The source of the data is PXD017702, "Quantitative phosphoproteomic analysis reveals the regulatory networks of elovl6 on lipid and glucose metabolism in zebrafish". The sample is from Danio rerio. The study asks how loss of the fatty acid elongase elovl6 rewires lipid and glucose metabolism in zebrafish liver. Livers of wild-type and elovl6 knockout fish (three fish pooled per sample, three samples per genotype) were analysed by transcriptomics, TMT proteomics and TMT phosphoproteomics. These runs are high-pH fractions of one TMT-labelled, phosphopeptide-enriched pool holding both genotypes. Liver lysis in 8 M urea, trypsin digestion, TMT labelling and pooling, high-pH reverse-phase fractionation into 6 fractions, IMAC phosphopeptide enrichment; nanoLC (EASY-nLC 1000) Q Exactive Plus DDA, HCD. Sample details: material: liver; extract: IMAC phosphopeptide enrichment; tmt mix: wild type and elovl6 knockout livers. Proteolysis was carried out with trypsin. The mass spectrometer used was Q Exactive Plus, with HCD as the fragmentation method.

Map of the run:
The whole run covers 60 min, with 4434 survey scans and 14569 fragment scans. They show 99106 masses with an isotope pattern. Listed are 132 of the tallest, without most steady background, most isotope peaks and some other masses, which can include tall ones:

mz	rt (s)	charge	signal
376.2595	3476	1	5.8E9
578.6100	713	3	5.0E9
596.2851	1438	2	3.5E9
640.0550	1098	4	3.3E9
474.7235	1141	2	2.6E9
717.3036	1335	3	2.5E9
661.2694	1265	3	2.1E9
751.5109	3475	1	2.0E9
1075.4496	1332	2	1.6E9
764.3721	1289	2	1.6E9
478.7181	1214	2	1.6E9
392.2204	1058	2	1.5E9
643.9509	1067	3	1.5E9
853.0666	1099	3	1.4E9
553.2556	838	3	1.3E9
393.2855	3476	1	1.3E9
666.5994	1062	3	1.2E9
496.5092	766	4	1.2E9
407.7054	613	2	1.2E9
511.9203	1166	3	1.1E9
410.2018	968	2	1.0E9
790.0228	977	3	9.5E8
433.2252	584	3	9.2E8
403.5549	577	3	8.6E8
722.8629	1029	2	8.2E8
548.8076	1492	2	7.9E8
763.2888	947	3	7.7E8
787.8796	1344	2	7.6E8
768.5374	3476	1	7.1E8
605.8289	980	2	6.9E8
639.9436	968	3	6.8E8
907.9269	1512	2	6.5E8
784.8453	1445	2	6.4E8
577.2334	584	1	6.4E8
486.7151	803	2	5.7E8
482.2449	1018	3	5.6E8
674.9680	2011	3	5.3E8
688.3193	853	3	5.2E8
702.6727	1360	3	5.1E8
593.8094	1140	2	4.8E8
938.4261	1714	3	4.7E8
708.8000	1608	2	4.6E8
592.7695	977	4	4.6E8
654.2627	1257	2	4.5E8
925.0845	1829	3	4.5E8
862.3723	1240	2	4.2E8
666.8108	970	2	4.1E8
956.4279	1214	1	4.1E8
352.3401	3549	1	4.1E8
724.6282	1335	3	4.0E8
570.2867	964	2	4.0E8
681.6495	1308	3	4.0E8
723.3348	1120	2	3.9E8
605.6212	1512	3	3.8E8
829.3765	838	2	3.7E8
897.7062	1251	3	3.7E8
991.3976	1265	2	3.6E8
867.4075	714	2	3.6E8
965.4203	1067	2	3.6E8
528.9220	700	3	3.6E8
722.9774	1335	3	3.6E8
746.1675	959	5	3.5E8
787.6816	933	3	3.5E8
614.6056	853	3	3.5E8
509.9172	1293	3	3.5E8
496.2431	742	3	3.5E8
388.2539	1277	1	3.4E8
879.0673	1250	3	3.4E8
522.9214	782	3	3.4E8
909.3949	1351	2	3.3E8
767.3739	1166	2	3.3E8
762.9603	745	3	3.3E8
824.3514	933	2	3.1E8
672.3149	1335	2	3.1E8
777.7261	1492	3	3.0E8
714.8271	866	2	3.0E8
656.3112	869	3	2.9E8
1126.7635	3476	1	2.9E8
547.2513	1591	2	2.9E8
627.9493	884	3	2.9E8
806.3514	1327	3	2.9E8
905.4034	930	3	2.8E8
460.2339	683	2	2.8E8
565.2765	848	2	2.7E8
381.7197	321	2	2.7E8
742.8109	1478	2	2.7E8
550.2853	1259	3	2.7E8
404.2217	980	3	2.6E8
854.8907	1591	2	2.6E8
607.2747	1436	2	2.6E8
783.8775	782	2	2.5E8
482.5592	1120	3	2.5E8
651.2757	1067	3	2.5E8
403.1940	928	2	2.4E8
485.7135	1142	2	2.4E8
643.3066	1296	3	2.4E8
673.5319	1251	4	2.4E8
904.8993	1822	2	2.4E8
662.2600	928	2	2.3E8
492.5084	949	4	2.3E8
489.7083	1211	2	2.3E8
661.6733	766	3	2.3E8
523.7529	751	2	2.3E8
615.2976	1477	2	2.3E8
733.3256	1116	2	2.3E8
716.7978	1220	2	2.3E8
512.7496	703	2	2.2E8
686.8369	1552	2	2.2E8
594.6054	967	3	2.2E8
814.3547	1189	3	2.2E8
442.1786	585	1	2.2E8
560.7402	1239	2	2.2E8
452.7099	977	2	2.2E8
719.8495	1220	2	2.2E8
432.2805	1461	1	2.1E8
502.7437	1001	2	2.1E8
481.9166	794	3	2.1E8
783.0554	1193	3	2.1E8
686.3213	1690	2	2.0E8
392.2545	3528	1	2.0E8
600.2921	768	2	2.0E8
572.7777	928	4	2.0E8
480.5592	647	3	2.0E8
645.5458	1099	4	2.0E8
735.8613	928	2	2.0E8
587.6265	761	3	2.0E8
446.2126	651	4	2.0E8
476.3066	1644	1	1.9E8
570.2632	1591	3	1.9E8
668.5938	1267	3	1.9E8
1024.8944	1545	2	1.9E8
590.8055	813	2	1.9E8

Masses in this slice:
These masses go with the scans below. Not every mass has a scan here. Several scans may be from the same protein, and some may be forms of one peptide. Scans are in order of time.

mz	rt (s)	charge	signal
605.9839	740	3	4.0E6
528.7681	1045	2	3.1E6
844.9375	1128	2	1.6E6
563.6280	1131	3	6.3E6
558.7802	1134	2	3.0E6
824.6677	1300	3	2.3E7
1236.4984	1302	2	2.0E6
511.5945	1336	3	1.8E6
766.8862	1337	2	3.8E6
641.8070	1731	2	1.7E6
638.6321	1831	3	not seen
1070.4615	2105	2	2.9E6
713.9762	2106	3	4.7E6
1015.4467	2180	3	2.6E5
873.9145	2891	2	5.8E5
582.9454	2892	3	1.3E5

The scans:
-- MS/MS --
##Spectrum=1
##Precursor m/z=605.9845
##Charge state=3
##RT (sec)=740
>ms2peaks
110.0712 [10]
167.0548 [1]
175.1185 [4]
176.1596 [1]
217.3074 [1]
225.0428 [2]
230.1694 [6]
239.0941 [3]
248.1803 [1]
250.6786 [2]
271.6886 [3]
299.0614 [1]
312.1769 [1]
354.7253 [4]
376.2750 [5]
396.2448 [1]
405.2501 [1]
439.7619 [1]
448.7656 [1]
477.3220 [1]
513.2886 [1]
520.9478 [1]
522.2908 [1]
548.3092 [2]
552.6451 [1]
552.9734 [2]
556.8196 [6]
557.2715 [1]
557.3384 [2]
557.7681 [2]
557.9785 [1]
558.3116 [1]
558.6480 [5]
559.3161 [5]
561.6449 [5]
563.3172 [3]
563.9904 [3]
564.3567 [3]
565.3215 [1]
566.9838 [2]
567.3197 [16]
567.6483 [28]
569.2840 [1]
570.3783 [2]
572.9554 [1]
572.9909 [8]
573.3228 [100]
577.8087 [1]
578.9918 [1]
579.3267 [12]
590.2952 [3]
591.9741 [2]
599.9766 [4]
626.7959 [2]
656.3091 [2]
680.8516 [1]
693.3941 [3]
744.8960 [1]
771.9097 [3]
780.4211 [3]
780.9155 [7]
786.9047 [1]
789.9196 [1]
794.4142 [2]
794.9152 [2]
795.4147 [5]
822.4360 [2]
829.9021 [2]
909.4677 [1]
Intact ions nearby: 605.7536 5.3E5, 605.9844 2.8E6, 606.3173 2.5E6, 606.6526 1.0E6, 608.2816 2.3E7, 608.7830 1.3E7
Top candidate: (+229.16)-RRPS(+79.97)TSEESTK(+229.16) (strong, 90%); alternatively (+229.16)-RRPST(+79.97)SEESTK(+229.16) (very weak, 5%)
From: WASH complex subunit 2 isoform X6 (washc2c, A0A8M9PU38)
Peak labels, taking the likeliest candidate:
230.1694 intact tag
271.6886 b(2)++
354.7253 b(4)-H3PO4++
376.2750 y(1)
405.2501 b(5)-H3PO4++
448.7656 b(6)-H3PO4++
477.3220 y(2)
513.2886 b(7)-H3PO4++
564.3567 y(3)
573.3228 prec-H3PO4+++
577.8087 b(8)-H3PO4++
599.9766 prec-H2O+++
626.7959 b(8)++
693.3941 y(4)
822.4360 y(5)
909.4677 y(6)

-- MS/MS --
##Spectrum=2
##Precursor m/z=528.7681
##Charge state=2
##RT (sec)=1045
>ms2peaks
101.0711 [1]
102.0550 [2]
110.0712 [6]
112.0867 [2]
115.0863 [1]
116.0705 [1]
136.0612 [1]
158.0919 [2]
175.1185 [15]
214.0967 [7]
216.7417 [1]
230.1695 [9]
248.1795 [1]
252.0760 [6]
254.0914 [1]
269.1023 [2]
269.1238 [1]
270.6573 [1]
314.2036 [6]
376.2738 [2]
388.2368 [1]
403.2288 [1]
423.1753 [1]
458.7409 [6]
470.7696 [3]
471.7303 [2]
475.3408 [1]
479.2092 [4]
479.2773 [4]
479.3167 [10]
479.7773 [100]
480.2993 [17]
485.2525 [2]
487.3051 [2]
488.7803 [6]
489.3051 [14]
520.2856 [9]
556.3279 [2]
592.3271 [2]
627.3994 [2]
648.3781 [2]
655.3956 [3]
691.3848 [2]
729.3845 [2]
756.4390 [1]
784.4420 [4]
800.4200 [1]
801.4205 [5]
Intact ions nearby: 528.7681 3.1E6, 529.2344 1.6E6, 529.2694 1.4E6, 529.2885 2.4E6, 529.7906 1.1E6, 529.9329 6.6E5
Top candidate: (+229.16)-SAVS(+79.97)VER (weak, 55%)
From: Serine/arginine-rich splicing factor 7 isoform X1 (srsf7b, A0AC58GR15), if the peptide is right
Peak labels:
102.0550 immonium E
112.0867 immonium R-NH3
158.0919 y(1)-NH3
175.1185 y(1)
230.1695 intact tag
388.2368 b(2)
403.2288 y(3)
479.7773 prec-H3PO4++
487.3051 b(3)
556.3279 b(4)-H3PO4
655.3956 b(5)-H3PO4
784.4420 b(6)-H3PO4

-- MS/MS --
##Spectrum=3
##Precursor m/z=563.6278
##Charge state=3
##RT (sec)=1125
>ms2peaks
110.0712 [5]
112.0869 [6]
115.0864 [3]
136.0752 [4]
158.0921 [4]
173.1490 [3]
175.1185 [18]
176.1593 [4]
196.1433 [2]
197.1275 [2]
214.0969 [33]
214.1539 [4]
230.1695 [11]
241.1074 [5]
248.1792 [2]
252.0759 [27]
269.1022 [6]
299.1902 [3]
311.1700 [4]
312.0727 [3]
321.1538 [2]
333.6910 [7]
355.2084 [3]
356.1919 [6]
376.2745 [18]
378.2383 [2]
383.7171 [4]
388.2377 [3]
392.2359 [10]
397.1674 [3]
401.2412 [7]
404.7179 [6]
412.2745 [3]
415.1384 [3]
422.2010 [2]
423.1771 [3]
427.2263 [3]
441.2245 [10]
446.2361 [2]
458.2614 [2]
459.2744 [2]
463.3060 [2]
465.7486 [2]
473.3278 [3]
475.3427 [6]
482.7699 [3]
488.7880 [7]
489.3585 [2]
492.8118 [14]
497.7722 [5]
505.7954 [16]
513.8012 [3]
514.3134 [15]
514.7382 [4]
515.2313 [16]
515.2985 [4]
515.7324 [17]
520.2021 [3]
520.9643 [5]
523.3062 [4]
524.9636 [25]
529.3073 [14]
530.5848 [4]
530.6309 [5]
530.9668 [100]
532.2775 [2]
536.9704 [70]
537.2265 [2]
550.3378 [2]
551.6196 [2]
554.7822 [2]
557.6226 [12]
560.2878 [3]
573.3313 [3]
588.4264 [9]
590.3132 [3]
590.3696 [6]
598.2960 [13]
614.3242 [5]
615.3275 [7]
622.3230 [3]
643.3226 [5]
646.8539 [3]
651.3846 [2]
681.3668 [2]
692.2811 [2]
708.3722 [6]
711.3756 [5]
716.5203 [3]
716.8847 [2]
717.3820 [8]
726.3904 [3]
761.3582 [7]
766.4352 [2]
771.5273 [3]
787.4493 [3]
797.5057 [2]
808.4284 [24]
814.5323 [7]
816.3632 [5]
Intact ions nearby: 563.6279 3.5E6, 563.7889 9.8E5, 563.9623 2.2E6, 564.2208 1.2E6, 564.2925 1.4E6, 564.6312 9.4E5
Top candidate: (+229.16)-S(+79.97)ISQRPPPAPSSR (strong, 85%)
Peak labels:
112.0869 immonium R-NH3
158.0921 y(1)-NH3
175.1185 y(1)
230.1695 intact tag
356.1919 y(7)++
392.2359 b(5)-H3PO4++
397.1674 b(1)
404.7179 y(8)++
412.2745 b(2)-H3PO4
441.2245 b(5)++
446.2361 y(4)
482.7699 y(9)++
530.9668 prec-H3PO4+++
557.6226 prec-H2O+++
573.3313 b(9)-H3PO4++
590.3132 y(11)++
614.3242 y(6)
622.3230 b(9)++
646.8539 y(12)++
711.3756 y(7)
808.4284 y(8)

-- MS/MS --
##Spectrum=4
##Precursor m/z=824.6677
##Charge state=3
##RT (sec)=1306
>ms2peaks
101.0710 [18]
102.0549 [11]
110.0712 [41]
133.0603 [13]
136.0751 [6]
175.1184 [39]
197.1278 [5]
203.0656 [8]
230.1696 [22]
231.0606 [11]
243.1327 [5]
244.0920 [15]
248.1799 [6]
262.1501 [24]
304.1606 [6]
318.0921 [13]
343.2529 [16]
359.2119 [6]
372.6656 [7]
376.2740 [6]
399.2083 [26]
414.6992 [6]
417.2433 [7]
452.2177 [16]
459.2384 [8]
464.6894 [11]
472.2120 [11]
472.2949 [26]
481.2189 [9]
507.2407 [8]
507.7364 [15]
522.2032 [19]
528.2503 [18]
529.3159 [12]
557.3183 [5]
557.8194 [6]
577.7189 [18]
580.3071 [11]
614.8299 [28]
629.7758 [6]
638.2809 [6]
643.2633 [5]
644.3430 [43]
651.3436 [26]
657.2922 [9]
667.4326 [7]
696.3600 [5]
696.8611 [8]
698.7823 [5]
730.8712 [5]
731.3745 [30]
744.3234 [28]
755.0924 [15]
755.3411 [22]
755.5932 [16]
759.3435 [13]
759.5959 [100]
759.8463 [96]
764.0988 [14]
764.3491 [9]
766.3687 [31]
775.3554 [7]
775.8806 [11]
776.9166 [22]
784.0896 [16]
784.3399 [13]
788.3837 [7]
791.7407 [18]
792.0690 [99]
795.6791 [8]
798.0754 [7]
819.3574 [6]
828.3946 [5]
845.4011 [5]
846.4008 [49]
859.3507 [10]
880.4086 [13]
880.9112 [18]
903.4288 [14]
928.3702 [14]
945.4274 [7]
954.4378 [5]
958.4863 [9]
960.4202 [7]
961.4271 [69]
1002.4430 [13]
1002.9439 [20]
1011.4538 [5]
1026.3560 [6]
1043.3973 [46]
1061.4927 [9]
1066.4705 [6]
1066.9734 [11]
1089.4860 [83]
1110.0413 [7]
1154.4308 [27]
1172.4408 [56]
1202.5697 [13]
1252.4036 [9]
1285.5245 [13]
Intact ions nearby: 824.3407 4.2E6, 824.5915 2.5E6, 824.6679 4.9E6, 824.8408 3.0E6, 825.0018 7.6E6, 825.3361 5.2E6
Top candidate: (+229.16)-LEGDSDDQIEDS(+79.97)DSEEHSR (very strong, 99%)
From: Dual E2 ubiquitin-conjugating enzyme/E3 ubiquitin-protein ligase BIRC6 isoform X1 (birc6, A0ACD6B748)
Peak labels:
101.0710 immonium Q
102.0549 immonium E
110.0712 immonium H
175.1184 y(1)
203.0656 DS internal
230.1696 intact tag
231.0606 DD internal
243.1327 IE internal
244.0920 DQ internal
262.1501 y(2)
318.0921 DSD internal
343.2529 b(1)
372.6656 y(6)++
399.2083 y(3)
464.6894 y(8)-H3PO4++
472.2949 b(2)
522.2032 y(9)-H3PO4++
528.2503 y(4)
529.3159 b(3)
643.2633 y(11)-H3PO4++
644.3430 b(4)
657.2922 y(5)
731.3745 b(5)
744.3234 y(6)
828.3946 b(6)-H2O
846.4008 b(6)
859.3507 y(7)
928.3702 y(8)-H3PO4
961.4271 b(7)
1026.3560 y(8)
1043.3973 y(9)-H3PO4
1061.4927 a(8)
1089.4860 b(8)
1172.4408 y(10)-H3PO4
1202.5697 b(9)
1252.4036 y(10)-H2O
1285.5245 y(11)-H3PO4

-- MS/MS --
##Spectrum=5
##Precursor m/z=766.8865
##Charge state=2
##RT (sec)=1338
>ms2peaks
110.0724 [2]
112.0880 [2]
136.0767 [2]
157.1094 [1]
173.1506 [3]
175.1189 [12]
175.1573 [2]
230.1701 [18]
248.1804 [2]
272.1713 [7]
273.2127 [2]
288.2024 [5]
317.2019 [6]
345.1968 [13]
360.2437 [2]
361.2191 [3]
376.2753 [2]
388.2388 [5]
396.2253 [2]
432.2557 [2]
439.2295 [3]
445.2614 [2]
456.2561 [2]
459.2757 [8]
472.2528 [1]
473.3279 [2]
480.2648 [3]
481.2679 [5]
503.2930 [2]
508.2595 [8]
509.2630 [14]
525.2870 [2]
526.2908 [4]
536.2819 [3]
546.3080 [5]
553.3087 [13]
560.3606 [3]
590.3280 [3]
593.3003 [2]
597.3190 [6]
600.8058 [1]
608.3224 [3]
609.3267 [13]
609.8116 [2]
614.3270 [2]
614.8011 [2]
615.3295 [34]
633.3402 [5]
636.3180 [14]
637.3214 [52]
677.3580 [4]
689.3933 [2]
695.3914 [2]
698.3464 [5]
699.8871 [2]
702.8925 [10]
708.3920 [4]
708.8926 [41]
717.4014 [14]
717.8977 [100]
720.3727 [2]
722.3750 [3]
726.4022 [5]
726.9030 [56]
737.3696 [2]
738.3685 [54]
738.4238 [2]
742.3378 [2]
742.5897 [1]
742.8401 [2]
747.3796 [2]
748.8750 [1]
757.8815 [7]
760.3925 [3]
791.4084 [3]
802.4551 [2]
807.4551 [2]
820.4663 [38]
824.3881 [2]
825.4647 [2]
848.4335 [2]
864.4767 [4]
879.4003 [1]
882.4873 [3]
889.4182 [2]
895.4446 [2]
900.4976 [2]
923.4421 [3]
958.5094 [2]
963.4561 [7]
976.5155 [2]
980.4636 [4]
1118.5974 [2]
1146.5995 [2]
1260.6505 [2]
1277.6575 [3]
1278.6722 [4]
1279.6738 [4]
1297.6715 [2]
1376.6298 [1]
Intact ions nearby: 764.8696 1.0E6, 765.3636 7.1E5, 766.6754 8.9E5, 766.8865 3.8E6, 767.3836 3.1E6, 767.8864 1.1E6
Top candidate: (+229.16)-SAASS(+79.97)PLGPPPSR (very strong, 98%)
From: Dual E2 ubiquitin-conjugating enzyme/E3 ubiquitin-protein ligase BIRC6 isoform X1 (birc6, A0ACD6B748)
Peak labels:
112.0880 immonium R-NH3
157.1094 y(1)-H2O
175.1189 y(1)
230.1701 intact tag
317.2019 b(1)
360.2437 a(2)
388.2388 b(2)
439.2295 y(4)-NH3
456.2561 y(4)
459.2757 b(3)
536.2819 y(5)-NH3
546.3080 b(4)
553.3087 y(5)
593.3003 y(6)-NH3
615.3295 b(5)-H3PO4
717.8977 prec-H3PO4++
757.8815 prec-H2O++
802.4551 y(8)-H2O
820.4663 y(8)
825.4647 b(7)-H3PO4
882.4873 b(8)-H3PO4
895.4446 a(7)
923.4421 b(7)
976.5155 y(10)-H3PO4
980.4636 b(8)
1118.5974 y(12)-H3PO4

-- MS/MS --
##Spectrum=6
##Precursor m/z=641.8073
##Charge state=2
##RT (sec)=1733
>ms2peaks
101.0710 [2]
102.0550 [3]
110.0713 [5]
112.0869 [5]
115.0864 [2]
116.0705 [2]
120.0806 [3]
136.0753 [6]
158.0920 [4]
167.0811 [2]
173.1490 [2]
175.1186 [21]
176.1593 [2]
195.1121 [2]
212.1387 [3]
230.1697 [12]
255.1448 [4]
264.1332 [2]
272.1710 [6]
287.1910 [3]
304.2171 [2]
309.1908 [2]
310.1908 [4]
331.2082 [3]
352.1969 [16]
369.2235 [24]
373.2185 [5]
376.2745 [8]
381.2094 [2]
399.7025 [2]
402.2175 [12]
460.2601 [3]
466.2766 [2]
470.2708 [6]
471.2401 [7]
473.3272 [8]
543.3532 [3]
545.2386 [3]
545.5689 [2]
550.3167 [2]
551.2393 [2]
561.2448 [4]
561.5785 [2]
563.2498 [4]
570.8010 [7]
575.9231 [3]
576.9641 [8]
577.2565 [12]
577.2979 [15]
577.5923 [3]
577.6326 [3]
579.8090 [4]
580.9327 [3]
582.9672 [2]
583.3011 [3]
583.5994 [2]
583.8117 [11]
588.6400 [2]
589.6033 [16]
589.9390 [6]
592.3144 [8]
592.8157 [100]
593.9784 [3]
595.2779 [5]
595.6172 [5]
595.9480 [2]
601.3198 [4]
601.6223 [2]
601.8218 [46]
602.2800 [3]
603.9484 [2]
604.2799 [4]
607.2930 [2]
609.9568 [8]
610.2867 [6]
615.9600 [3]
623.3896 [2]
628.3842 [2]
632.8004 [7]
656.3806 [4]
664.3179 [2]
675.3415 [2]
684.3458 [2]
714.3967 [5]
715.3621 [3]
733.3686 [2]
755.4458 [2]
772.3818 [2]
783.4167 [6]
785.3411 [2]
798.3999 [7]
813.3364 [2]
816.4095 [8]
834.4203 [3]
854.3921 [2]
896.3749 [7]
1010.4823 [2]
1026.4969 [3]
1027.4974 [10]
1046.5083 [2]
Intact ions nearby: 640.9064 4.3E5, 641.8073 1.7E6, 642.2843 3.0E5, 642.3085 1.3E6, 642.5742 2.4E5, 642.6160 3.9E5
Top candidate: (+229.16)-GDS(+79.97)MLTPPR (very strong, 99%)
From: Uncharacterized protein (LOC101885345, A0A8M9PMG3)
Peak labels:
112.0869 immonium R-NH3
158.0920 y(1)-NH3
175.1186 y(1)
195.1121 PP internal
230.1697 intact tag
255.1448 y(2)-NH3
272.1710 y(2)
287.1910 b(1)
352.1969 y(3)-NH3
369.2235 y(3)
402.2175 b(2)
470.2708 y(4)
471.2401 b(3)-H3PO4
592.8157 prec-H3PO4++
602.2800 b(4)-H3PO4
632.8004 prec-H2O++
714.3967 y(6)
715.3621 b(5)-H3PO4
783.4167 y(7)-H3PO4
785.3411 a(5)
813.3364 b(5)
816.4095 b(6)-H3PO4
896.3749 b(6)-H2O

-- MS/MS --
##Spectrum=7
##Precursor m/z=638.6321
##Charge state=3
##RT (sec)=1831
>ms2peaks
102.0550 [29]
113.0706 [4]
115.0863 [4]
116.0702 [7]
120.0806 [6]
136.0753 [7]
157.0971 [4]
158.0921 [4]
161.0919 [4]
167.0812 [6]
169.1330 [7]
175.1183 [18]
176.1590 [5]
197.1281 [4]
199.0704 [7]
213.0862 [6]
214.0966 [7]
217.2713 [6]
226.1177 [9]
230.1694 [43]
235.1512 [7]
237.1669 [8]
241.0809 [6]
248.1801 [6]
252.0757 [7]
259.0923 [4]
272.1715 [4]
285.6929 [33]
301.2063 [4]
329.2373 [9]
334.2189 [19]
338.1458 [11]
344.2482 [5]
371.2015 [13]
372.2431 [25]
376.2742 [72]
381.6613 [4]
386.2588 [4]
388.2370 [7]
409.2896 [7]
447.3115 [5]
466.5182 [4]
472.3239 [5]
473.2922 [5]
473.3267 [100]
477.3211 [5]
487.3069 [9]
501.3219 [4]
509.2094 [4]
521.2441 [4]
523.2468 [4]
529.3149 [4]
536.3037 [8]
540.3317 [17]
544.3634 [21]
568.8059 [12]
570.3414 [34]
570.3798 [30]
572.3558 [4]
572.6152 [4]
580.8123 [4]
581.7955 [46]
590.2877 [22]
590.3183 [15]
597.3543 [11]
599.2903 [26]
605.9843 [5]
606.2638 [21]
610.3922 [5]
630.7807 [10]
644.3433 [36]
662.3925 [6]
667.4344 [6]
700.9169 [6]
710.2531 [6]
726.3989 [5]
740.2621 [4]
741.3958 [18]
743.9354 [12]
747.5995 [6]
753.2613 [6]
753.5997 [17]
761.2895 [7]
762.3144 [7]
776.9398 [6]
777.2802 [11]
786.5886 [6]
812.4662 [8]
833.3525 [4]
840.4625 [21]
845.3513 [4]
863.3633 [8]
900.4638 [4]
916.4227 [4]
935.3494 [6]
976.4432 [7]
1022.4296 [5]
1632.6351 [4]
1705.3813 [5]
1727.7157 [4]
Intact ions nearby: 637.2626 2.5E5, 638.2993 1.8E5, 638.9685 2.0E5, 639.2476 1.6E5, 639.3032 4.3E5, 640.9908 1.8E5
Top candidate: (+229.16)-VAEDPVLTSS(+79.97)PSC(+57.02)SR (strong, 85%)
From: receptor protein-tyrosine kinase (mertka, F1QWE3)
Peak labels:
102.0550 immonium E
158.0921 y(1)-NH3
175.1183 y(1)
230.1694 intact tag
329.2373 b(1)
338.1458 y(6)-H3PO4++
381.6613 y(7)-H3PO4++
501.3219 a(3)
509.2094 y(4)
529.3149 b(3)
606.2638 y(5)
644.3433 b(4)
741.3958 b(5)
762.3144 y(7)-H3PO4
812.4662 a(6)
840.4625 b(6)
863.3633 y(8)-H3PO4
976.4432 y(9)-H3PO4

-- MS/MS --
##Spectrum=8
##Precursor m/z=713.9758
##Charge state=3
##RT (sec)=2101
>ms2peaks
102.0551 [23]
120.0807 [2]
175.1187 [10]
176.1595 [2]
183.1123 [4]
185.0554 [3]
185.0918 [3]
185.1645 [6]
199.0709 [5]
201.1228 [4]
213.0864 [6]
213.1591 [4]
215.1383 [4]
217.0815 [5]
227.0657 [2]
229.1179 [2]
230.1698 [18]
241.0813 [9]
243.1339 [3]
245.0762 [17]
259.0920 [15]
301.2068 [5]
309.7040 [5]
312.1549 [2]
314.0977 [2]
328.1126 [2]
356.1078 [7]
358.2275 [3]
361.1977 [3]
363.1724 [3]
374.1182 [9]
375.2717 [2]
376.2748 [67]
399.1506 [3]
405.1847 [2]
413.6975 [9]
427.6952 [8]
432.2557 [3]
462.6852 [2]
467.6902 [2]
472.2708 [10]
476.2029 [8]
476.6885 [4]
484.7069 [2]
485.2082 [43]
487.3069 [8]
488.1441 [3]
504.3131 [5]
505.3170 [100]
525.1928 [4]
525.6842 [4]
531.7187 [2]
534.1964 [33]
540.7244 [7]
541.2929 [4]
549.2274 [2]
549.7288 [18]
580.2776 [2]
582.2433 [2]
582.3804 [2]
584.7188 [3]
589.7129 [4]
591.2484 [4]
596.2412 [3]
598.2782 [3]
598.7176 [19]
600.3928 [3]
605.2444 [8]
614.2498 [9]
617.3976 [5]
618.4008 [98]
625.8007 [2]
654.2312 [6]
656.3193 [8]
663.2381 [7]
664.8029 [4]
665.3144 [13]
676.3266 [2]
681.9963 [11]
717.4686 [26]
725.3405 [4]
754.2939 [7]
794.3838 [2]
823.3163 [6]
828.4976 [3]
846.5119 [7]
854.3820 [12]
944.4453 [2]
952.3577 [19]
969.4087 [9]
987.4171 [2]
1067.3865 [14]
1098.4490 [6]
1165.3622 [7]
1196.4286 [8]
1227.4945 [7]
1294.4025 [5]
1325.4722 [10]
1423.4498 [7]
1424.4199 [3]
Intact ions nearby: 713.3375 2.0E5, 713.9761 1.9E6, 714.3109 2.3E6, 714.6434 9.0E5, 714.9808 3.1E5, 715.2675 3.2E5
Top candidate: (+229.16)-AGNS(+79.97)DS(+79.97)EDEEVLEK(+229.16) (very strong, 99%)
From: WASH complex subunit 2 isoform X6 (washc2c, A0A8M9PU38)
Peak labels:
102.0551 immonium E
185.1645 VL-CO internal
201.1228 EV-CO internal
213.1591 VL internal
215.1383 LE-CO internal
217.0815 ED-CO internal
227.0657 ED-H2O internal
229.1179 EV internal
230.1698 intact tag
241.0813 EE-H2O internal
243.1339 LE internal
245.0762 ED internal
259.0920 EE internal
301.2068 b(1)
309.7040 y(3)++
356.1078 EDE-H2O internal
358.2275 b(2)
374.1182 EDE internal
376.2748 y(1)
472.2708 b(3)
487.3069 y(2)-H2O
505.3170 y(2)
541.2929 b(4)-H3PO4
600.3928 y(3)-H2O
618.4008 y(3)
656.3193 b(5)-H3PO4
717.4686 y(4)
754.2939 b(5)
823.3163 b(6)-H3PO4
828.4976 y(5)-H2O
846.5119 y(5)
952.3577 b(7)-H3PO4
1067.3865 b(8)-H3PO4
1165.3622 b(8)
1196.4286 b(9)-H3PO4
1294.4025 b(9)
1325.4722 b(10)-H3PO4
1423.4498 b(10)

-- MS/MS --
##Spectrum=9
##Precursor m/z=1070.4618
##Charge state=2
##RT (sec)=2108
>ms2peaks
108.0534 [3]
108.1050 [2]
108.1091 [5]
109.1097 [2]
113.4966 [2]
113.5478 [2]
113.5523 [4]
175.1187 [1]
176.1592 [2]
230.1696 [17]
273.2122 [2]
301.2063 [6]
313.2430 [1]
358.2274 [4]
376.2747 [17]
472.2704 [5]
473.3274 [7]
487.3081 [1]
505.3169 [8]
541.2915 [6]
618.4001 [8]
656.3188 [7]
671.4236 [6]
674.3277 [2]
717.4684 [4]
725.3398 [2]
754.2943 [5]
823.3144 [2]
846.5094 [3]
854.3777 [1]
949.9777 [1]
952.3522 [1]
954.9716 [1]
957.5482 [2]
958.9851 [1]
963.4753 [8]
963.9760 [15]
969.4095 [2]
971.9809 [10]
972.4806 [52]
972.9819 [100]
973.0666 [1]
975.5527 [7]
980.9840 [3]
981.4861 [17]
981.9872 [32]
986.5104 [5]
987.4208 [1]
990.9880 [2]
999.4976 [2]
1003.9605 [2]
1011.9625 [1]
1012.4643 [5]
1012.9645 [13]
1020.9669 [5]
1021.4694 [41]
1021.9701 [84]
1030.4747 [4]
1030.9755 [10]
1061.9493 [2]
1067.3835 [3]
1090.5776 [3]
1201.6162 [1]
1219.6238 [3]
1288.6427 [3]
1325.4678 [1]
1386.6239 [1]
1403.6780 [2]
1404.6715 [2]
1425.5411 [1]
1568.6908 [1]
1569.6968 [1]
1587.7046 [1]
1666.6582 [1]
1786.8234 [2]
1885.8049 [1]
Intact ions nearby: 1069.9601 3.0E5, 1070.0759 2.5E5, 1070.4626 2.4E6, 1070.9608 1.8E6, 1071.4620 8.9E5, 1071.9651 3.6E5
The same neutral mass as scan 8, at another charge and at about the same time. The peaks in common include scan 8's b(2), b(3), b(5), y(1), y(2), y(3), y(4) and y(5).
Top candidate: (+229.16)-AGNS(+79.97)DS(+79.97)EDEEVLEK(+229.16) (very strong, 99%)
From: WASH complex subunit 2 isoform X6 (washc2c, A0A8M9PU38)
Peak labels:
230.1696 intact tag
273.2122 a(1)
301.2063 b(1)
358.2274 b(2)
376.2747 y(1)
472.2704 b(3)
487.3081 y(2)-H2O
505.3169 y(2)
541.2915 b(4)-H3PO4
618.4001 y(3)
656.3188 b(5)-H3PO4
717.4684 y(4)
754.2943 b(5)
823.3144 b(6)-H3PO4
846.5094 y(5)
952.3522 b(7)-H3PO4
957.5482 y(6)-H2O
975.5527 y(6)
1021.4694 prec-H3PO4++
1021.9701 prec-H3PO4++ iso1
1061.9493 prec-NH3++
1067.3835 b(8)-H3PO4
1090.5776 y(7)
1201.6162 y(8)-H2O
1219.6238 y(8)
1288.6427 y(9)-H3PO4
1325.4678 b(10)-H3PO4
1386.6239 y(9)
1403.6780 y(10)-H3PO4
1404.6715 y(10)-H3PO4 iso1
1666.6582 b(13)-H3PO4

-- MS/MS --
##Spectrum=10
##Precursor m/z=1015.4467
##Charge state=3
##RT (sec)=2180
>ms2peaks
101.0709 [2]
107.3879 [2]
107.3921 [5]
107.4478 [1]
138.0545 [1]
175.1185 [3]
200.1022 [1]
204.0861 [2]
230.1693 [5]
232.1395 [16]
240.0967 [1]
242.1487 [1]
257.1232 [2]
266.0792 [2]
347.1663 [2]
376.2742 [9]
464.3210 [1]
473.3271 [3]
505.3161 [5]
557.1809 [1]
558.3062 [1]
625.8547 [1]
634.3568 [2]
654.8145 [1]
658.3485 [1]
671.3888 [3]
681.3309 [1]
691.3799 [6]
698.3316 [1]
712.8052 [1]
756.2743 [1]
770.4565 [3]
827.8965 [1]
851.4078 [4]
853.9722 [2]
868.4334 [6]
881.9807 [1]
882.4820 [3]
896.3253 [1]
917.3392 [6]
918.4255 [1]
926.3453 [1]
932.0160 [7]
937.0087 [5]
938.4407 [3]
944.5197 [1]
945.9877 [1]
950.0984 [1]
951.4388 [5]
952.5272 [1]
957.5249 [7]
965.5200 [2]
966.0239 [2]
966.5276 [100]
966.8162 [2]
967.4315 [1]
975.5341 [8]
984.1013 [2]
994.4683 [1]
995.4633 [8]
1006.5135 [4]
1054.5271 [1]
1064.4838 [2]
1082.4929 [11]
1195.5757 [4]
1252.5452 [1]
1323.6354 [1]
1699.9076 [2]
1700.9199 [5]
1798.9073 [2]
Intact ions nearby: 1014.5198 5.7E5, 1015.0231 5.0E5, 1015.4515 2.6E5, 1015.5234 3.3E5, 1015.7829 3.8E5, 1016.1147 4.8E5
Top candidate: (+229.16)-ASTS(+79.97)LVGS(+79.97)EEGDAQQLSGSC(+57.02)GEEK(+229.16) (weak, 45%); alternatively (+229.16)-AS(+79.97)TSLVGS(+79.97)EEGDAQQLSGSC(+57.02)GEEK(+229.16) (very weak, 35%); alternatively (+229.16)-AST(+79.97)SLVGS(+79.97)EEGDAQQLSGSC(+57.02)GEEK(+229.16) (very weak, 15%)
From: DIS3-like exonuclease 2 (dis3l2, A0AC58HA98)
Peak labels, taking the likeliest candidate:
101.0709 immonium Q
230.1693 intact tag
376.2742 y(1)
505.3161 y(2)
558.3062 b(4)-H3PO4
634.3568 y(3)
671.3888 b(5)-H3PO4
691.3799 y(4)
770.4565 b(6)-H3PO4
851.4078 y(5)
868.4334 b(6)
938.4407 y(6)
994.4683 b(8)-H3PO4
995.4633 y(7)
1064.4838 y(8)-H2O
1082.4929 y(8)
1195.5757 y(9)
1323.6354 y(10)

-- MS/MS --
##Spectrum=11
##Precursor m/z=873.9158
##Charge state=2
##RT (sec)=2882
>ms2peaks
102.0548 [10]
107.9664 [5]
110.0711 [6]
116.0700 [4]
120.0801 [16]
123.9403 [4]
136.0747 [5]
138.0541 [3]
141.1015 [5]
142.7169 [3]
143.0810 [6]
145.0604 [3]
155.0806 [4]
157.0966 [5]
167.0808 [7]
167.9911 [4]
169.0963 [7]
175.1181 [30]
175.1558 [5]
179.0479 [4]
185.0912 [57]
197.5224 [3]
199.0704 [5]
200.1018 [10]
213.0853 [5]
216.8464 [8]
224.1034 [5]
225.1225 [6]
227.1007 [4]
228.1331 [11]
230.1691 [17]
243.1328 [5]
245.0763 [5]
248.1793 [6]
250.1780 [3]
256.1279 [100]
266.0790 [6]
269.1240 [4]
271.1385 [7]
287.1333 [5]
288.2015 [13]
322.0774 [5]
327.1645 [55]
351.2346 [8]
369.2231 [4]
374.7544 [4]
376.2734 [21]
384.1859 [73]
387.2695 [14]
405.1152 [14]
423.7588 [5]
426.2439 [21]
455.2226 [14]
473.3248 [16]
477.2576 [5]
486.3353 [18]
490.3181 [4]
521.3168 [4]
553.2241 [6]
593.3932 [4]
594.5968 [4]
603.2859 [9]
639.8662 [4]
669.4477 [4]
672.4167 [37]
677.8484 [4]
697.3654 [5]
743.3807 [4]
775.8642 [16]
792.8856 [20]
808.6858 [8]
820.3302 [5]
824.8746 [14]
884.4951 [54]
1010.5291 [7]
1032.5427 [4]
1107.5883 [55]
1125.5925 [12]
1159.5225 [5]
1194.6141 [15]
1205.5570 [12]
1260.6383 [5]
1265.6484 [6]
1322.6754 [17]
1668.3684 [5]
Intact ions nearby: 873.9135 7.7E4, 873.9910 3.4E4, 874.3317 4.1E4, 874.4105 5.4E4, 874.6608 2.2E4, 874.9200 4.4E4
Top candidate: (+42.01)-AAAAGASPGS(+79.97)PDWVVLR (very strong, 99%)
From: Dual E2 ubiquitin-conjugating enzyme/E3 ubiquitin-protein ligase BIRC6 isoform X1 (birc6, A0ACD6B748)
Peak labels:
143.0810 AA internal
155.0806 PG internal
157.0966 a(2)
167.0808 b(2)-H2O
175.1181 y(1)
185.0912 b(2)
200.1018 AAG internal
213.0853 PD internal
228.1331 a(3)
256.1279 b(3)
271.1385 AAAG internal
287.1333 AGAS internal
288.2015 y(2)
322.0774 PGS(+79.97) internal
327.1645 b(4)
384.1859 b(5)
387.2695 y(3)
455.2226 b(6)
477.2576 y(8)-H3PO4++
486.3353 y(4)
603.2859 y(10)++
672.4167 y(5)
697.3654 y(14)-H3PO4++
884.4951 y(7)
1010.5291 y(9)-H3PO4
1107.5883 y(10)-H3PO4
1194.6141 y(11)-H3PO4
1205.5570 y(10)
1265.6484 y(12)-H3PO4
1322.6754 y(13)-H3PO4

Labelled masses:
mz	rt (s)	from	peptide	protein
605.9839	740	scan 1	(+229.16)-RRPS(+79.97)TSEESTK(+229.16) (site uncertain)	washc2c
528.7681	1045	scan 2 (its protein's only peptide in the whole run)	(+229.16)-SAVS(+79.97)VER (uncertain)	srsf7b, if the peptide is right (rests on one peptide)
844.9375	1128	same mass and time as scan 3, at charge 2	(+229.16)-S(+79.97)ISQRPPPAPSSR	-
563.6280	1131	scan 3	(+229.16)-S(+79.97)ISQRPPPAPSSR	-
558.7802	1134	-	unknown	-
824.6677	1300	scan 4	(+229.16)-LEGDSDDQIEDS(+79.97)DSEEHSR	birc6
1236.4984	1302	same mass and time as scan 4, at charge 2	(+229.16)-LEGDSDDQIEDS(+79.97)DSEEHSR	birc6
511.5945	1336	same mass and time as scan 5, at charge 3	(+229.16)-SAASS(+79.97)PLGPPPSR	birc6
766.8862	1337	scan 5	(+229.16)-SAASS(+79.97)PLGPPPSR	birc6
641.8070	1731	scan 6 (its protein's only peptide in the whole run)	(+229.16)-GDS(+79.97)MLTPPR	Uncharacterized protein (A0A8M9PMG3) (rests on one peptide)
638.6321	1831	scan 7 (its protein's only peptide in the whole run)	(+229.16)-VAEDPVLTSS(+79.97)PSC(+57.02)SR	mertka (rests on one peptide)
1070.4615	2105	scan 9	(+229.16)-AGNS(+79.97)DS(+79.97)EDEEVLEK(+229.16)	washc2c
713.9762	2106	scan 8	(+229.16)-AGNS(+79.97)DS(+79.97)EDEEVLEK(+229.16)	washc2c
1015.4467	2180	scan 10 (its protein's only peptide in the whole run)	(+229.16)-ASTS(+79.97)LVGS(+79.97)EEGDAQQLSGSC(+57.02)GEEK(+229.16) (site uncertain)	dis3l2 (rests on one peptide)
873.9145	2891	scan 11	(+42.01)-AAAAGASPGS(+79.97)PDWVVLR	birc6
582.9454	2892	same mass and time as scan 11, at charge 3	(+42.01)-AAAAGASPGS(+79.97)PDWVVLR	birc6

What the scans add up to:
- Scans 1, 8 and 9: 2 peptides of WASH complex subunit 2 isoform X6 (washc2c, A0A8M9PU38). These scans cover residues 158-171 and 552-562 of its 1381 residues.
- Scans 4, 5 and 11: 3 peptides of Dual E2 ubiquitin-conjugating enzyme/E3 ubiquitin-protein ligase BIRC6 isoform X1 (birc6, A0ACD6B748). These scans cover residues 2-18, 431-449 and 541-553 of its 4929 residues.